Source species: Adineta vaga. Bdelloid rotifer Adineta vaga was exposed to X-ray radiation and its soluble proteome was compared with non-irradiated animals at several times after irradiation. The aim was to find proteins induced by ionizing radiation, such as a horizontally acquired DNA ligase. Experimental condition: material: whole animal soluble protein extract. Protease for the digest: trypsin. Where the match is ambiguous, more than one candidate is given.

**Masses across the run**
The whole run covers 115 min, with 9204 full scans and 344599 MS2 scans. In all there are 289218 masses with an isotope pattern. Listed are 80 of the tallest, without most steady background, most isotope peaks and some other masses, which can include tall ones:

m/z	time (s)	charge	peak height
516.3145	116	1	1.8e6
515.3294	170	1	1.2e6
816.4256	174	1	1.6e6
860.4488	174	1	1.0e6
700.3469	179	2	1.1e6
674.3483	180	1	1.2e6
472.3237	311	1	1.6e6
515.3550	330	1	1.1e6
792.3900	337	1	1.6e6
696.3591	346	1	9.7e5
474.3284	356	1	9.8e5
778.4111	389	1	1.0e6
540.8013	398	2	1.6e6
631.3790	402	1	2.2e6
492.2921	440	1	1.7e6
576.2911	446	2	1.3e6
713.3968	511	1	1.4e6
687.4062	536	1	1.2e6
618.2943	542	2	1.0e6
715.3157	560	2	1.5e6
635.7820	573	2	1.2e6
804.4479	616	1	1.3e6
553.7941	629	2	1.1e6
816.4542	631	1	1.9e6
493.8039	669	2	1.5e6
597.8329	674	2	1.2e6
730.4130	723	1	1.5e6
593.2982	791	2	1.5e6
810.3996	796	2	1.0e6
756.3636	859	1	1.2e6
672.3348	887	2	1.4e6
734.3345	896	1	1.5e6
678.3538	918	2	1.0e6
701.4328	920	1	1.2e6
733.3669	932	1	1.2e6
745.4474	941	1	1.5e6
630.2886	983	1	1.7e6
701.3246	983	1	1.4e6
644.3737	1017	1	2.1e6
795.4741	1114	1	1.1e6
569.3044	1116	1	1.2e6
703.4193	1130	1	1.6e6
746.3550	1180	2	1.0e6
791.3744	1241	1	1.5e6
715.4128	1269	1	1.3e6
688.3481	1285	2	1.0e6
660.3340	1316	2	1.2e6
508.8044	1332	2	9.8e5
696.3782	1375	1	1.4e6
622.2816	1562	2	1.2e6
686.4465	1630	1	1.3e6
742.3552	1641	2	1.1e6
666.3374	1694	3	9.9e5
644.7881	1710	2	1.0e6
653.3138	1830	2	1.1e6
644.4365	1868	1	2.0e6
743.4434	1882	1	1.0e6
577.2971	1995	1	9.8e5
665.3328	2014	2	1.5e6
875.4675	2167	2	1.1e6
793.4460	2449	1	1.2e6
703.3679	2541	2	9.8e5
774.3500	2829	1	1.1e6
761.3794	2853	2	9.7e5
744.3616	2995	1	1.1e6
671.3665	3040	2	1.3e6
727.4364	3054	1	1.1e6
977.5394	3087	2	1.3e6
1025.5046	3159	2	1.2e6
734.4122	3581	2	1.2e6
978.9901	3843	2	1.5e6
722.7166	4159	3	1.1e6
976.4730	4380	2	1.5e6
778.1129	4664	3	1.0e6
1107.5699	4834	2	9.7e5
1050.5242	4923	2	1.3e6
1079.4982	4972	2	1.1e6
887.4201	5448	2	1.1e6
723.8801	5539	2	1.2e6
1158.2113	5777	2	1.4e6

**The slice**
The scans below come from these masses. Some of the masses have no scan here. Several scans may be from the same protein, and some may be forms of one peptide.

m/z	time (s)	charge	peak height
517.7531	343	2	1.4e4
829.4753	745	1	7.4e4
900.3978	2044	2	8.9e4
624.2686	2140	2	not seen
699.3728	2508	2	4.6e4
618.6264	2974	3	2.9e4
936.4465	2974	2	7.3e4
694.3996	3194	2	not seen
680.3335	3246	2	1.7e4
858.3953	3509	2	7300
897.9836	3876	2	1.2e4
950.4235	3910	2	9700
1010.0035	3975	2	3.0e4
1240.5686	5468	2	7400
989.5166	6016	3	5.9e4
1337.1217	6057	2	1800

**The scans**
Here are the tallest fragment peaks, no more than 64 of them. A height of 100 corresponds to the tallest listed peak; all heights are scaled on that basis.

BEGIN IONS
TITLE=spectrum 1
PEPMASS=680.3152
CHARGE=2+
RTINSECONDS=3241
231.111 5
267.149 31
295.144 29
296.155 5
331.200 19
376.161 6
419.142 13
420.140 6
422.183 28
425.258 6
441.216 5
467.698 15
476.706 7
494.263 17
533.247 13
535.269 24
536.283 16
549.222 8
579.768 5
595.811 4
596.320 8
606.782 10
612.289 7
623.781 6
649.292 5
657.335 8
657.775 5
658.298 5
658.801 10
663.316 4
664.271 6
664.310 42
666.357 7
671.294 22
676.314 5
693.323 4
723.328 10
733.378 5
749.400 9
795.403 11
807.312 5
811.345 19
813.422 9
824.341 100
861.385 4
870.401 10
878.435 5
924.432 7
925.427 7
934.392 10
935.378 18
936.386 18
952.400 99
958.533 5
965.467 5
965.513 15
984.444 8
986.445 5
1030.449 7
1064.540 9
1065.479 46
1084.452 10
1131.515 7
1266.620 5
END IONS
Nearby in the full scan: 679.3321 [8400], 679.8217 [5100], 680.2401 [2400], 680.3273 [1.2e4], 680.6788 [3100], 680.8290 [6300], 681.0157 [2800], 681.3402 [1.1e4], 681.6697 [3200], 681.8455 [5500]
Explained peaks: 267.15: a(2) | 295.14: b(2) | 422.18: y(3) | 467.70: y(7)-H2O(2+) | 476.71: y(7)(2+) | 533.25: y(8)(2+) | 535.27: y(4) | 536.28: b(4) | 606.78: y(9)(2+) | 664.31: y(5) | 807.31: y(6)-NH3 | 824.34: y(6) | 934.39: y(7)-H2O | 935.38: y(7)-NH3 | 936.39: y(7)-NH3+i | 952.40: y(7) | 1065.48: y(8)
Best match: FFIQC[+57.0215]ELC[+57.0215]SR
ID confidence: 80%
Other candidates: FFIQC[+57.0215]EIC[+57.0215]SR 15%
From: Uncharacterized protein (EDS130_LOCUS14502, A0A814G9C7, Adineta ricciae)

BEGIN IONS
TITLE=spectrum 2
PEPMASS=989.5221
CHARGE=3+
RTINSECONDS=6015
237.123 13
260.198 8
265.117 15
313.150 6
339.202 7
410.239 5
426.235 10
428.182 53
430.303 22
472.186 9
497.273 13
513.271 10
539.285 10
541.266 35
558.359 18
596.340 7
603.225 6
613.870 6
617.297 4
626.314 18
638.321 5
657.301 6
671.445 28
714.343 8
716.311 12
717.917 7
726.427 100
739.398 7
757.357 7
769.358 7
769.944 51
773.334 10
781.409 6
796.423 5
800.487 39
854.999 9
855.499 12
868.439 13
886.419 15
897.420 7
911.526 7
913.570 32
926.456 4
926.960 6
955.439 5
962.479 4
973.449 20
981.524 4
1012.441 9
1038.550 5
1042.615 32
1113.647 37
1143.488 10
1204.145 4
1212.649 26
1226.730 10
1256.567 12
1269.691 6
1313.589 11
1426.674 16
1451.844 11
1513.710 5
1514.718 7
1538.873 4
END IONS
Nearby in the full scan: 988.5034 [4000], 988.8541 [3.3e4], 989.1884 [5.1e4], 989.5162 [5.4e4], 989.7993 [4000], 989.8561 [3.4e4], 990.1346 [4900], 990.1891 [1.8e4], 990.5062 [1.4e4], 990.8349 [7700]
Explained peaks: 260.20: y(2) | 430.30: y(4) | 558.36: y(5) | 671.45: y(6) | 757.36: b(12)(2+) | 800.49: y(7) | 911.53: y(8)-NH3 | 1513.71: b(12) | 1514.72: b(12)+i
Best match: YYLPM[+15.9949]QEM[+15.9949]LGVRPEVAEQEIQGLIK
ID confidence: 90%
From: EF-hand domain-containing protein (EDS130_LOCUS10187, A0A814A491, Adineta ricciae)

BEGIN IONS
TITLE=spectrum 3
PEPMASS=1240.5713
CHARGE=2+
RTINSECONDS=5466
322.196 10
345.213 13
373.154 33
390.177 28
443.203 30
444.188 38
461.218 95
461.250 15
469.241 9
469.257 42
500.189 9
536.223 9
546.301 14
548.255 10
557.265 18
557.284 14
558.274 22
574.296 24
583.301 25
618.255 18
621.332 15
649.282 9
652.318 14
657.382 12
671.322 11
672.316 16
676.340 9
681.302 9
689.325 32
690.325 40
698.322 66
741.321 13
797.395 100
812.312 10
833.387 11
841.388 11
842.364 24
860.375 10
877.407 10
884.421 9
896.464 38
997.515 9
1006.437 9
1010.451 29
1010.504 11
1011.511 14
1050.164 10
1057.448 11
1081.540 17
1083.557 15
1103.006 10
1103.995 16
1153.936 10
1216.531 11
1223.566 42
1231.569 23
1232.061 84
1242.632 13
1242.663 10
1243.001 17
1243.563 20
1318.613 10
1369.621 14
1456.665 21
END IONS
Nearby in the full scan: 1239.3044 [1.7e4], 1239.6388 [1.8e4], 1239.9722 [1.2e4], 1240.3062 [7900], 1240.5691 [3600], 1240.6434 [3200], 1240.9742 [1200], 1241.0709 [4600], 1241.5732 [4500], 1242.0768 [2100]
Explained peaks: 373.15: b(3)-NH3 | 390.18: b(3) | 443.20: b(4)-H2O | 444.19: b(4)-NH3 | 461.22: b(4) | 469.26: y(3) | 546.30: a(5) | 557.27: b(5)-NH3 | 574.30: b(5) | 583.30: y(4) | 671.32: b(6)-H2O | 681.30: y(5)-NH3 | 689.33: b(6) | 698.32: y(5) | 797.40: y(6) | 860.38: b(8)-NH3 | 877.41: b(8) | 896.46: y(7) | 1010.45: y(17)(2+) | 1010.50: y(8) | 1011.51: y(8)+i | 1081.54: y(9) | 1103.01: y(19)(2+) | 1223.57: y(10)-H2O | 1231.57: precursor-H2O(2+) | 1232.06: precursor-NH3(2+) | 1369.62: y(11) | 1456.67: y(12)
Best match: QFNAIDSTFSQC[+57.0215]ANVVDNFFR
ID confidence: 99%
From: Uncharacterized protein (EDS130_LOCUS14502, A0A814G9C7, Adineta ricciae)

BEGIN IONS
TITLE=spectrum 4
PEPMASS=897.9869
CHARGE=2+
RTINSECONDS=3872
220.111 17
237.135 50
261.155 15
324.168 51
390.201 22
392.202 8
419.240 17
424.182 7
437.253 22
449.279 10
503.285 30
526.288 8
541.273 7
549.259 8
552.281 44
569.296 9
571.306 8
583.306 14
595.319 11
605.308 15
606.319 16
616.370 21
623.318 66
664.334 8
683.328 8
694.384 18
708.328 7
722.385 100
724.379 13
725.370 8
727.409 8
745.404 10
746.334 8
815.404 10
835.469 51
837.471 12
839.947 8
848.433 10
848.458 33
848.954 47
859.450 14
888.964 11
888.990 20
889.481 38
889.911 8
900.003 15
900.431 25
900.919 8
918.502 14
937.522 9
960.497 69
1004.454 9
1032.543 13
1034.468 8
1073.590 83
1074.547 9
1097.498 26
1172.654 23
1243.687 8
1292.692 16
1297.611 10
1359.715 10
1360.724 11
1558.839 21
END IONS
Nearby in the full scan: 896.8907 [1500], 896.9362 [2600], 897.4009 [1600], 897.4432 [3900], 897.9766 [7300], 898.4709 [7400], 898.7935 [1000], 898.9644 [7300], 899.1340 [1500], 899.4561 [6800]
Explained peaks: no ion series assigned
Best match: unidentified

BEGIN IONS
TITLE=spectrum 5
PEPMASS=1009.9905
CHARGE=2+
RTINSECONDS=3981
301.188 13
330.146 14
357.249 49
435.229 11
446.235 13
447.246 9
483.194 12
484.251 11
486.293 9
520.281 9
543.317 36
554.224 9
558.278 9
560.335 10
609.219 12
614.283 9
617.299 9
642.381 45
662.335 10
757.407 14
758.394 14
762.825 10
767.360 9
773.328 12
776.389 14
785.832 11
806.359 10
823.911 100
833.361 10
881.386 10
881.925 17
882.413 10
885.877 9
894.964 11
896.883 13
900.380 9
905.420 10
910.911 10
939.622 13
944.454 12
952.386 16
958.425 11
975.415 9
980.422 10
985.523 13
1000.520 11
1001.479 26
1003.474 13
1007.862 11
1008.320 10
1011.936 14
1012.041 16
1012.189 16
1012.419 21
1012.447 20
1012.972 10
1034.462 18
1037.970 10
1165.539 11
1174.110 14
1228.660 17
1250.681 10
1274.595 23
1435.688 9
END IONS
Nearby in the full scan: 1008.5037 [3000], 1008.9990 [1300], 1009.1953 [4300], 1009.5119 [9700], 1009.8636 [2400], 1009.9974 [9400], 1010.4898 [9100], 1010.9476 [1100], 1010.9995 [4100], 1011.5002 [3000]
Explained peaks: 357.25: y(3) | 484.25: y(9)-H2O(2+) | 486.29: y(4) | 543.32: y(5) | 617.30: b(6) | 642.38: y(6) | 757.41: y(7) | 985.52: y(9) | 1001.48: precursor-NH3(2+) | 1274.60: y(11)
Best match: GSIDPFQC[+57.0215]ELDDVGEPIK
ID confidence: 90%
From: PLAT domain-containing protein (EDS130_LOCUS2876, A0A813Q5P5, Adineta ricciae)

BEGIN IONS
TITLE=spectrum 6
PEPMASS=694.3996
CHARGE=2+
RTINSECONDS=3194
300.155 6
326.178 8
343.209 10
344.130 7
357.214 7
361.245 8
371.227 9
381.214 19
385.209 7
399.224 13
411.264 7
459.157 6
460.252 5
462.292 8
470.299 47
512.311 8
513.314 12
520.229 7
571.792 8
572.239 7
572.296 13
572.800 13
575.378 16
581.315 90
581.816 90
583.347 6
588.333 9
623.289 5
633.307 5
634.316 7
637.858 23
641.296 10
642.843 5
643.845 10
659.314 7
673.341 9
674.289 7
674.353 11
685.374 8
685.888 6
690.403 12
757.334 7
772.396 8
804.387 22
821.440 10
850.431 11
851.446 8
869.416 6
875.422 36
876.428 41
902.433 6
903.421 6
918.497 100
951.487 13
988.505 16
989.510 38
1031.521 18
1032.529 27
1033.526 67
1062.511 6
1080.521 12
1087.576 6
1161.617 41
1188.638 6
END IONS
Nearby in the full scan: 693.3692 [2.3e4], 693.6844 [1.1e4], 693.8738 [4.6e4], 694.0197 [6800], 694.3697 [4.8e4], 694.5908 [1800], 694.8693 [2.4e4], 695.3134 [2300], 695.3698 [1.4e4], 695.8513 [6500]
Explained peaks: 344.13: internal DPM | 357.21: internal IKD | 361.25: y(3) | 459.16: internal DPMD | 462.29: y(4) | 470.30: b(4) | 572.80: y(10)-NH3(2+) | 575.38: y(5) | 581.32: y(10)(2+) | 581.82: y(10)(2+)+i | 637.86: y(11)(2+) | 685.89: precursor-NH3(2+) | 690.40: y(6) | 821.44: y(7) | 918.50: y(8) | 1033.53: y(9) | 1161.62: y(10)
Best match: IIKDPMDLTTLK
ID confidence: 99%
From: Uncharacterized protein (EDS130_LOCUS14502, A0A814G9C7, Adineta ricciae)
Probable second peptide in the scan: TPTVIAMC[+57.0215]GLPAR (2+), giving 300.16: b(3) | 343.21: y(3) | 399.22: b(4) | 512.31: b(5) | 513.31: y(5) | 583.35: b(6) | 673.34: y(6) | 804.39: y(7) | 875.42: y(8) | 988.51: y(9) | 1087.58: y(10)

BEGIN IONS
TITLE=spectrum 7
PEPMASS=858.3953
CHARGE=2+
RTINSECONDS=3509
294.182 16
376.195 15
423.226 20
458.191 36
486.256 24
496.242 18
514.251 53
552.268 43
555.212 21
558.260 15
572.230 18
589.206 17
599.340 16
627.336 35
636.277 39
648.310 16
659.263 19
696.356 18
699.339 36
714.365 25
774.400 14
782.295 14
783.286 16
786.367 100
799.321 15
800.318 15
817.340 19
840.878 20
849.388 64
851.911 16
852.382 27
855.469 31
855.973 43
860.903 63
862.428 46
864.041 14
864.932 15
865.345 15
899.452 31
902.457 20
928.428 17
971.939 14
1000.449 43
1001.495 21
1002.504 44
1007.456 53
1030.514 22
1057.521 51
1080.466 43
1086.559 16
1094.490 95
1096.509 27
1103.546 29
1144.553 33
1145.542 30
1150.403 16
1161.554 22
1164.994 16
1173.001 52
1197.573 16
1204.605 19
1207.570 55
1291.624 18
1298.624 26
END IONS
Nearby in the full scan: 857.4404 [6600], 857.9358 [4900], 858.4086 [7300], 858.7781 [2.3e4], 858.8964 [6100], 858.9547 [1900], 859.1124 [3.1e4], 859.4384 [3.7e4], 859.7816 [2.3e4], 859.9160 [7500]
Explained peaks: 294.18: y(2) | 423.23: y(3) | 552.27: y(4) | 659.26: b(6) | 699.34: y(5) | 786.37: y(6) | 799.32: b(8)-H2O | 800.32: b(8)-NH3 | 817.34: b(8) | 849.39: precursor-H2O(2+) | 899.45: y(7) | 1057.52: y(9)
Best match: LDSDNNGTISFEEFK
ID confidence: 99%
From: EF-hand domain-containing protein (EDS130_LOCUS10187, A0A814A491, Adineta ricciae)

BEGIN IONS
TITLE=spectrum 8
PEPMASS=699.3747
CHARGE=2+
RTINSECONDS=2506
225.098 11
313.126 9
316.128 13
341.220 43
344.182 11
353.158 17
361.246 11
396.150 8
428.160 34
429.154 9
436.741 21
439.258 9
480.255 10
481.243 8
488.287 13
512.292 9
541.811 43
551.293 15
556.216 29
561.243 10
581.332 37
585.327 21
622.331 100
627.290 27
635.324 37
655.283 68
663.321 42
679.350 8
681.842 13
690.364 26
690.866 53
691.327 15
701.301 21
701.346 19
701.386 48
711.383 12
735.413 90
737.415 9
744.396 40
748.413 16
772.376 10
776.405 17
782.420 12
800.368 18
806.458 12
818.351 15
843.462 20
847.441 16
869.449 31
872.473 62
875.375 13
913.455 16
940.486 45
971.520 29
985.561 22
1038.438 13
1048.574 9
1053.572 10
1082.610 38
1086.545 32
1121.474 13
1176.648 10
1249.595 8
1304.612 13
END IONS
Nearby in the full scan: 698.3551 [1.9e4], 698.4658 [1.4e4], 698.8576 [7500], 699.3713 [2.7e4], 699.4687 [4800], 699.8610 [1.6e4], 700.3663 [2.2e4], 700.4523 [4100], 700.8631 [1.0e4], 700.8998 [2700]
Explained peaks: 344.18: b(3) | 439.26: b(4)-H2O | 622.33: y(5)-H2O | 690.36: precursor-NH3(2+) | 690.87: precursor-NH3(2+)+i | 711.38: y(6) | 782.42: y(7) | 869.45: y(8) | 940.49: y(9) | 1053.57: y(10)
Best match: ELTLASAAQHLDK at M+1
ID confidence: 99%
From: PLAT domain-containing protein (EDS130_LOCUS2876, A0A813Q5P5, Adineta ricciae)

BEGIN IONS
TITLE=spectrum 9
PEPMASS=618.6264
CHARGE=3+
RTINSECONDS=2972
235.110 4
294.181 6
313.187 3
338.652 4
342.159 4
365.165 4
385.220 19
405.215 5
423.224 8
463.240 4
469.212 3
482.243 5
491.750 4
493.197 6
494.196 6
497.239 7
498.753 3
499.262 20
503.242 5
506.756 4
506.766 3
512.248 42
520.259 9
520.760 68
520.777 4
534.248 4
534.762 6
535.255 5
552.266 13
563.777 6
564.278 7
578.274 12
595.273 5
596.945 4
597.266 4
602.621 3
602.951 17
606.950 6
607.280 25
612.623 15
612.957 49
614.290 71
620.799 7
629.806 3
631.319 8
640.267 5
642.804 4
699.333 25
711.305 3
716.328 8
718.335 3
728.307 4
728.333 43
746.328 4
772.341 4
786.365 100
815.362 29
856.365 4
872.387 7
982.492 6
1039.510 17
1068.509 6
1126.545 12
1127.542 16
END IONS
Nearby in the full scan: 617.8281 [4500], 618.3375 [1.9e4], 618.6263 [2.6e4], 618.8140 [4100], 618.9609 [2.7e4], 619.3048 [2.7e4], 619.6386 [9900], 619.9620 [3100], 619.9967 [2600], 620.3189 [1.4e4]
Against scan 7, this peptide measures about 138.08 Da heavier. The peaks in common include that scan's y(2), y(3), y(4), y(5) and y(6).
Explained peaks: 235.11: internal SF | 294.18: y(2) | 342.16: b(6)-H2O(2+) | 385.22: b(3) | 405.22: y(3)-H2O | 423.22: y(3) | 469.21: b(9)-H2O(2+) | 491.75: y(8)(2+) | 493.20: internal SFEE | 520.26: y(9)(2+) | 534.76: b(10)(2+) | 552.27: y(4) | 578.27: b(11)(2+) | 612.62: precursor-H2O(3+) | 612.96: precursor-NH3(3+) | 642.80: b(12)-H2O(2+) | 699.33: y(5) | 716.33: b(13)(2+) | 772.34: b(14)-NH3(2+) | 786.37: y(6) | 815.36: b(7) | 872.39: b(8) | 982.49: y(8) | 1039.51: y(9) | 1068.51: b(10)
Best match: RLDSDNNGT[-18.0106]ISFEEFK
ID confidence: 90%
From: EF-hand domain-containing protein (EDS130_LOCUS10187, A0A814A491, Adineta ricciae)

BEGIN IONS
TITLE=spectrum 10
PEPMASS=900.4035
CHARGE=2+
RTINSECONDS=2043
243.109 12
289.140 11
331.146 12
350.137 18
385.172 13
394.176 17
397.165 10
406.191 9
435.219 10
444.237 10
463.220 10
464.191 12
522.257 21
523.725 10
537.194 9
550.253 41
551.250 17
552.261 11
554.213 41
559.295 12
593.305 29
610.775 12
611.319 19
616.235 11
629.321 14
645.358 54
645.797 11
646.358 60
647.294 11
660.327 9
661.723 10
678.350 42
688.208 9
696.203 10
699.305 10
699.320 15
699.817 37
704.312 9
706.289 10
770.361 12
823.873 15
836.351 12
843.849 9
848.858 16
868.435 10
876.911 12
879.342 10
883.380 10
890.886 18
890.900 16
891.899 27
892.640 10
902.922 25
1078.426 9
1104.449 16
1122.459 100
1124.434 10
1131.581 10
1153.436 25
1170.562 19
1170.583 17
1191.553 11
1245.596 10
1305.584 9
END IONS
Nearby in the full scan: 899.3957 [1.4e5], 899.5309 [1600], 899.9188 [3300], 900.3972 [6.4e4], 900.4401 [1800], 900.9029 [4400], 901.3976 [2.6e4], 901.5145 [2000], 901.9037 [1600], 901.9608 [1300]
Explained peaks: 350.14: internal SDF | 385.17: b(4)-H2O | 394.18: y(3) | 522.26: a(5) | 550.25: b(5) | 554.21: y(4) | 660.33: b(6)-H2O | 678.35: b(6) | 699.32: y(11)(2+) | 843.85: y(14)(2+) | 879.34: y(7)-NH3 | 891.90: precursor-NH3(2+) | 1104.45: y(9)-H2O | 1122.46: y(9) | 1131.58: b(10)
Best match: LSSDFKPENIDC[+57.0215]SC[+57.0215]K
ID confidence: 80%
Other candidates: LSSDFKPENLDC[+57.0215]SC[+57.0215]K 15%
From: Uncharacterized protein (EDS130_LOCUS14502, A0A814G9C7, Adineta ricciae)

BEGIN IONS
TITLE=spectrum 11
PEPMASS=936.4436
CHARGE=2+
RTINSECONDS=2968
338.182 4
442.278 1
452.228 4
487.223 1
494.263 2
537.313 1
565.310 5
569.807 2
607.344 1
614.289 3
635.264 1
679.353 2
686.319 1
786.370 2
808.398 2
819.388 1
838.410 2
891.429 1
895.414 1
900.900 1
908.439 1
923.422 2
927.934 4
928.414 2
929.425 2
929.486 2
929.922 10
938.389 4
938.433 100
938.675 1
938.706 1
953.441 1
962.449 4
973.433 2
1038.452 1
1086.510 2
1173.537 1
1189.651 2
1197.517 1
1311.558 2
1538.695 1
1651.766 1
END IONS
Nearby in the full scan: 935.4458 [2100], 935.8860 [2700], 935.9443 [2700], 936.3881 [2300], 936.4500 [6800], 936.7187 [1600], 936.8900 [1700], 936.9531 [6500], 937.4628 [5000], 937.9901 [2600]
Explained peaks: 487.22: b(9)(2+) | 786.37: y(6) | 927.93: precursor-NH3(2+) | 973.43: b(9) | 1086.51: b(10) | 1173.54: b(11)
Best match: RLDSDNNGTISFEEFK
ID confidence: 60%
From: EF-hand domain-containing protein (EDS130_LOCUS10187, A0A814A491, Adineta ricciae), if the peptide is right

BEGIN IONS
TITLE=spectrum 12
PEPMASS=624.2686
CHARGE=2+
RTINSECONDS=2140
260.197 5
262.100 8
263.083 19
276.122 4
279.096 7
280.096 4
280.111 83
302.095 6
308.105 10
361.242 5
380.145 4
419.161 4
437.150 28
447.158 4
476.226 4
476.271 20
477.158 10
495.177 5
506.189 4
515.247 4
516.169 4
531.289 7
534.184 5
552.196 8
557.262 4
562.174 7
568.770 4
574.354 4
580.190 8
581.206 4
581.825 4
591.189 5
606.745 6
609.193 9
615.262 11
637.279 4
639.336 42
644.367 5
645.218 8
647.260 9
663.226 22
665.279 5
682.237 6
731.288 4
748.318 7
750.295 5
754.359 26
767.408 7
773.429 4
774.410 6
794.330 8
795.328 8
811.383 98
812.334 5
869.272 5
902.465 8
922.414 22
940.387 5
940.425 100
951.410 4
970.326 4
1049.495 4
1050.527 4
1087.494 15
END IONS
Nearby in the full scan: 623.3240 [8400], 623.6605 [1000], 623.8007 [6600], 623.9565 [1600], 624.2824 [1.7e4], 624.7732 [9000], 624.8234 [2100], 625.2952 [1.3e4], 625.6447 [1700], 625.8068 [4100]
Explained peaks: no ion series assigned
Best match: no peptide assigned

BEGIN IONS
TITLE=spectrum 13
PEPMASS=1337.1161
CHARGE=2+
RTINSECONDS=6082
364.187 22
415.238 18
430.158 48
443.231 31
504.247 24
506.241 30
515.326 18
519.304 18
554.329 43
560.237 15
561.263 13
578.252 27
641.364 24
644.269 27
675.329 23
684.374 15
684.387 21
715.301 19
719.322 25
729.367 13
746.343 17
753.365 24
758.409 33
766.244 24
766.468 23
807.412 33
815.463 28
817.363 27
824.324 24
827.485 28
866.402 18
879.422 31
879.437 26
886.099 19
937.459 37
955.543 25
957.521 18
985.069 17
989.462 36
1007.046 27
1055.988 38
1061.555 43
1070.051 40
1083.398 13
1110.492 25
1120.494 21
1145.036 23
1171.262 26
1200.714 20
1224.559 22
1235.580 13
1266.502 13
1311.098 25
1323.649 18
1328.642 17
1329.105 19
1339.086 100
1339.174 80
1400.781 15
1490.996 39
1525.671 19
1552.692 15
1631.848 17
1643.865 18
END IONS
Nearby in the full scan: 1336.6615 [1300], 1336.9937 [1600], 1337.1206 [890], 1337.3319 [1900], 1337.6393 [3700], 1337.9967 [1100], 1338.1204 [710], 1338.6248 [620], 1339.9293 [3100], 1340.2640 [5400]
Explained peaks: no ion series assigned
Best match: unknown

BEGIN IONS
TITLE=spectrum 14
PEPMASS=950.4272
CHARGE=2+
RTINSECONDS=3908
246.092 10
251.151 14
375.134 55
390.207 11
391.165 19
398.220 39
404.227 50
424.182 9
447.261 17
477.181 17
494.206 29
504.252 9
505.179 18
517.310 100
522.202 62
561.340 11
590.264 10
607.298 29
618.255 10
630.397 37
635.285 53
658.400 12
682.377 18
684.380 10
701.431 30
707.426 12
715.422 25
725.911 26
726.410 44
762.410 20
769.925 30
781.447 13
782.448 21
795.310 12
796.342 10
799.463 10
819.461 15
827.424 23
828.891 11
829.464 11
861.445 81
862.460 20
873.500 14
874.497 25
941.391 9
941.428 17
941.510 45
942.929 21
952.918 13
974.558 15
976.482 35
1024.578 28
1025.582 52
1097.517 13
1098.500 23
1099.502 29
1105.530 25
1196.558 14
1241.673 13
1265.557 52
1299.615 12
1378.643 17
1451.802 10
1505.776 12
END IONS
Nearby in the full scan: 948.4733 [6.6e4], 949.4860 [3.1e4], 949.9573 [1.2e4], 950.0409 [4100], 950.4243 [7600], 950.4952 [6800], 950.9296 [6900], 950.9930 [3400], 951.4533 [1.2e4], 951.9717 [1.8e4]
Explained peaks: 246.09: b(2) | 375.13: b(3) | 404.23: y(3) | 494.21: a(4) | 505.18: b(4)-NH3 | 517.31: y(4) | 522.20: b(4) | 618.26: b(5)-NH3 | 630.40: y(5) | 635.29: b(5) | 701.43: y(6) | 795.31: b(6) | 941.43: precursor-H2O(2+) | 976.48: y(8) | 1105.53: y(9) | 1265.56: y(10) | 1378.64: y(11)
Best match: MNEFIC[+57.0215]EDC[+57.0215]AILTQR
ID confidence: 99%
From: Uncharacterized protein (EDS130_LOCUS14502, A0A814G9C7, Adineta ricciae)

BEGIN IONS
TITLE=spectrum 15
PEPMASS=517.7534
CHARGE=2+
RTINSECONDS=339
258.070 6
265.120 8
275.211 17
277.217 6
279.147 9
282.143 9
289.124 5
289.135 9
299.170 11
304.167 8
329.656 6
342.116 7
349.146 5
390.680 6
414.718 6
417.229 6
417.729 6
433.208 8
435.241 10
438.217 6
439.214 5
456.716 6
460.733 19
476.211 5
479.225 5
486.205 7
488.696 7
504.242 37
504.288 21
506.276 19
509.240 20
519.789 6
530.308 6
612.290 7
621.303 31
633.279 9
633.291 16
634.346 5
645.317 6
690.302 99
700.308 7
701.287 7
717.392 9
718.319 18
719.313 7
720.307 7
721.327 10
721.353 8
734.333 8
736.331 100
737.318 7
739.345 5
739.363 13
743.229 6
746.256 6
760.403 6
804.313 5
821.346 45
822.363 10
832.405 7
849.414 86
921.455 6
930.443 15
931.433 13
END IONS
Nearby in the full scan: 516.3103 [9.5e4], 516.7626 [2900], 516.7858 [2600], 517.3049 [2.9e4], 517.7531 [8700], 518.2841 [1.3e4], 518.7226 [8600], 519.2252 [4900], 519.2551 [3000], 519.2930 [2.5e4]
Explained peaks: 275.21: y(2) | 282.14: b(3)-NH3 | 299.17: b(3) | 417.23: y(3)-H2O | 435.24: y(3) | 460.73: y(8)(2+) | 506.28: y(4) | 509.24: precursor-NH3(2+) | 621.30: y(5) | 718.32: y(6)-H2O | 719.31: y(6)-NH3 | 736.33: y(6) | 849.41: y(7)
Best match: NALDDAC[+57.0215]KK
ID confidence: 99%
From: DNA sliding clamp PCNA (IZO911_LOCUS19088, A0A814IQL7, Adineta steineri)

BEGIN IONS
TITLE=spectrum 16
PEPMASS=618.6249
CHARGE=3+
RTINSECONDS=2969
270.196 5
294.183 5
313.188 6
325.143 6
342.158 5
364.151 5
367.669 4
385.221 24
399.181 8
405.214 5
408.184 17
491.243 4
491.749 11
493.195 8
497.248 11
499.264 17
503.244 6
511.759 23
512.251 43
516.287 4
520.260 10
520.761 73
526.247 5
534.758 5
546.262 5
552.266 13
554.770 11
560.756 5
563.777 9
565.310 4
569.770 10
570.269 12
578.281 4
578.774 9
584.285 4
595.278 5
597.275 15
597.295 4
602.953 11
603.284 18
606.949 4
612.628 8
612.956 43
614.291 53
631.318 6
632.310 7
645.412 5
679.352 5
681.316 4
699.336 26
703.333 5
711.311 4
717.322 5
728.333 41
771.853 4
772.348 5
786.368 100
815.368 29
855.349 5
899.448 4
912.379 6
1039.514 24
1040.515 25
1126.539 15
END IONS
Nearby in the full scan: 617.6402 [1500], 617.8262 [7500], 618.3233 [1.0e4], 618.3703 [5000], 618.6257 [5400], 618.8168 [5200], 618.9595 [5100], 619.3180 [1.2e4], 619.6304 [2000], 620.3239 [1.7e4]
The same precursor as scan 9 and at about the same time. The peaks in common include that scan's b(11)(2+), y(2), y(4), y(5), y(6), y(8)(2+), y(9) and y(9)(2+).
Explained peaks: 270.20: b(2) | 294.18: y(2) | 342.16: b(6)-H2O(2+) | 364.15: internal SFE | 385.22: b(3) | 399.18: b(7)-H2O(2+) | 405.21: y(3)-H2O | 408.18: b(7)(2+) | 491.75: y(8)(2+) | 493.20: internal SFEE | 520.26: y(9)(2+) | 526.25: b(10)-NH3(2+) | 534.76: b(10)(2+) | 552.27: y(4) | 578.28: b(11)(2+) | 612.63: precursor-H2O(3+) | 612.96: precursor-NH3(3+) | 699.34: y(5) | 771.85: b(14)-H2O(2+) | 772.35: b(14)-NH3(2+) | 786.37: y(6) | 815.37: b(7) | 899.45: y(7) | 1039.51: y(9) | 1040.52: y(9)+i
Best match: RLDSDNNGT[-18.0106]ISFEEFK
ID confidence: 90%
From: EF-hand domain-containing protein (EDS130_LOCUS10187, A0A814A491, Adineta ricciae)

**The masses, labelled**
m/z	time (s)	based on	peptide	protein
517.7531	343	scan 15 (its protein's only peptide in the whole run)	NALDDAC[+57.0215]KK	DNA sliding clamp PCNA (A0A814IQL7) (rests on one peptide)
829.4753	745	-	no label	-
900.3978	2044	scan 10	LSSDFKPENIDC[+57.0215]SC[+57.0215]K (I or L uncertain)	Uncharacterized protein (A0A814G9C7)
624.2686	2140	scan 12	no label	-
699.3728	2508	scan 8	ELTLASAAQHLDK at M+1	PLAT domain-containing protein (A0A813Q5P5)
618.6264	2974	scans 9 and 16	RLDSDNNGT[-18.0106]ISFEEFK	EF-hand domain-containing protein (A0A814A491)
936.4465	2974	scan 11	RLDSDNNGTISFEEFK (uncertain)	EF-hand domain-containing protein (A0A814A491), if the peptide is right
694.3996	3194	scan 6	IIKDPMDLTTLK	Uncharacterized protein (A0A814G9C7)
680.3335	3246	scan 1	FFIQC[+57.0215]ELC[+57.0215]SR (I or L uncertain)	Uncharacterized protein (A0A814G9C7)
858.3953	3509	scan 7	LDSDNNGTISFEEFK	EF-hand domain-containing protein (A0A814A491)
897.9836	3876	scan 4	no label	-
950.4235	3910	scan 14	MNEFIC[+57.0215]EDC[+57.0215]AILTQR	Uncharacterized protein (A0A814G9C7)
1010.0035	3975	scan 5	GSIDPFQC[+57.0215]ELDDVGEPIK	PLAT domain-containing protein (A0A813Q5P5)
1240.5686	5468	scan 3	QFNAIDSTFSQC[+57.0215]ANVVDNFFR	Uncharacterized protein (A0A814G9C7)
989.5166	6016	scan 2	YYLPM[+15.9949]QEM[+15.9949]LGVRPEVAEQEIQGLIK	EF-hand domain-containing protein (A0A814A491)
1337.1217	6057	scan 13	no label	-

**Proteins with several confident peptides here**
- Scans 1, 3, 6, 10 and 14: 5 peptides of Uncharacterized protein (EDS130_LOCUS14502, A0A814G9C7, Adineta ricciae). These scans cover residues 589-603, 612-621, 638-652, 756-767 and 794-814 of its 826 residues.
- Scans 2, 7, 9 and 16: 3 peptides of EF-hand domain-containing protein (EDS130_LOCUS10187, A0A814A491, Adineta ricciae). These scans cover residues 32-72 of its 78 residues. Scan 11 may belong here too.
- Scans 5 and 8: 2 peptides of PLAT domain-containing protein (EDS130_LOCUS2876, A0A813Q5P5, Adineta ricciae). These scans cover residues 950-962 and 2036-2053 of its 2520 residues.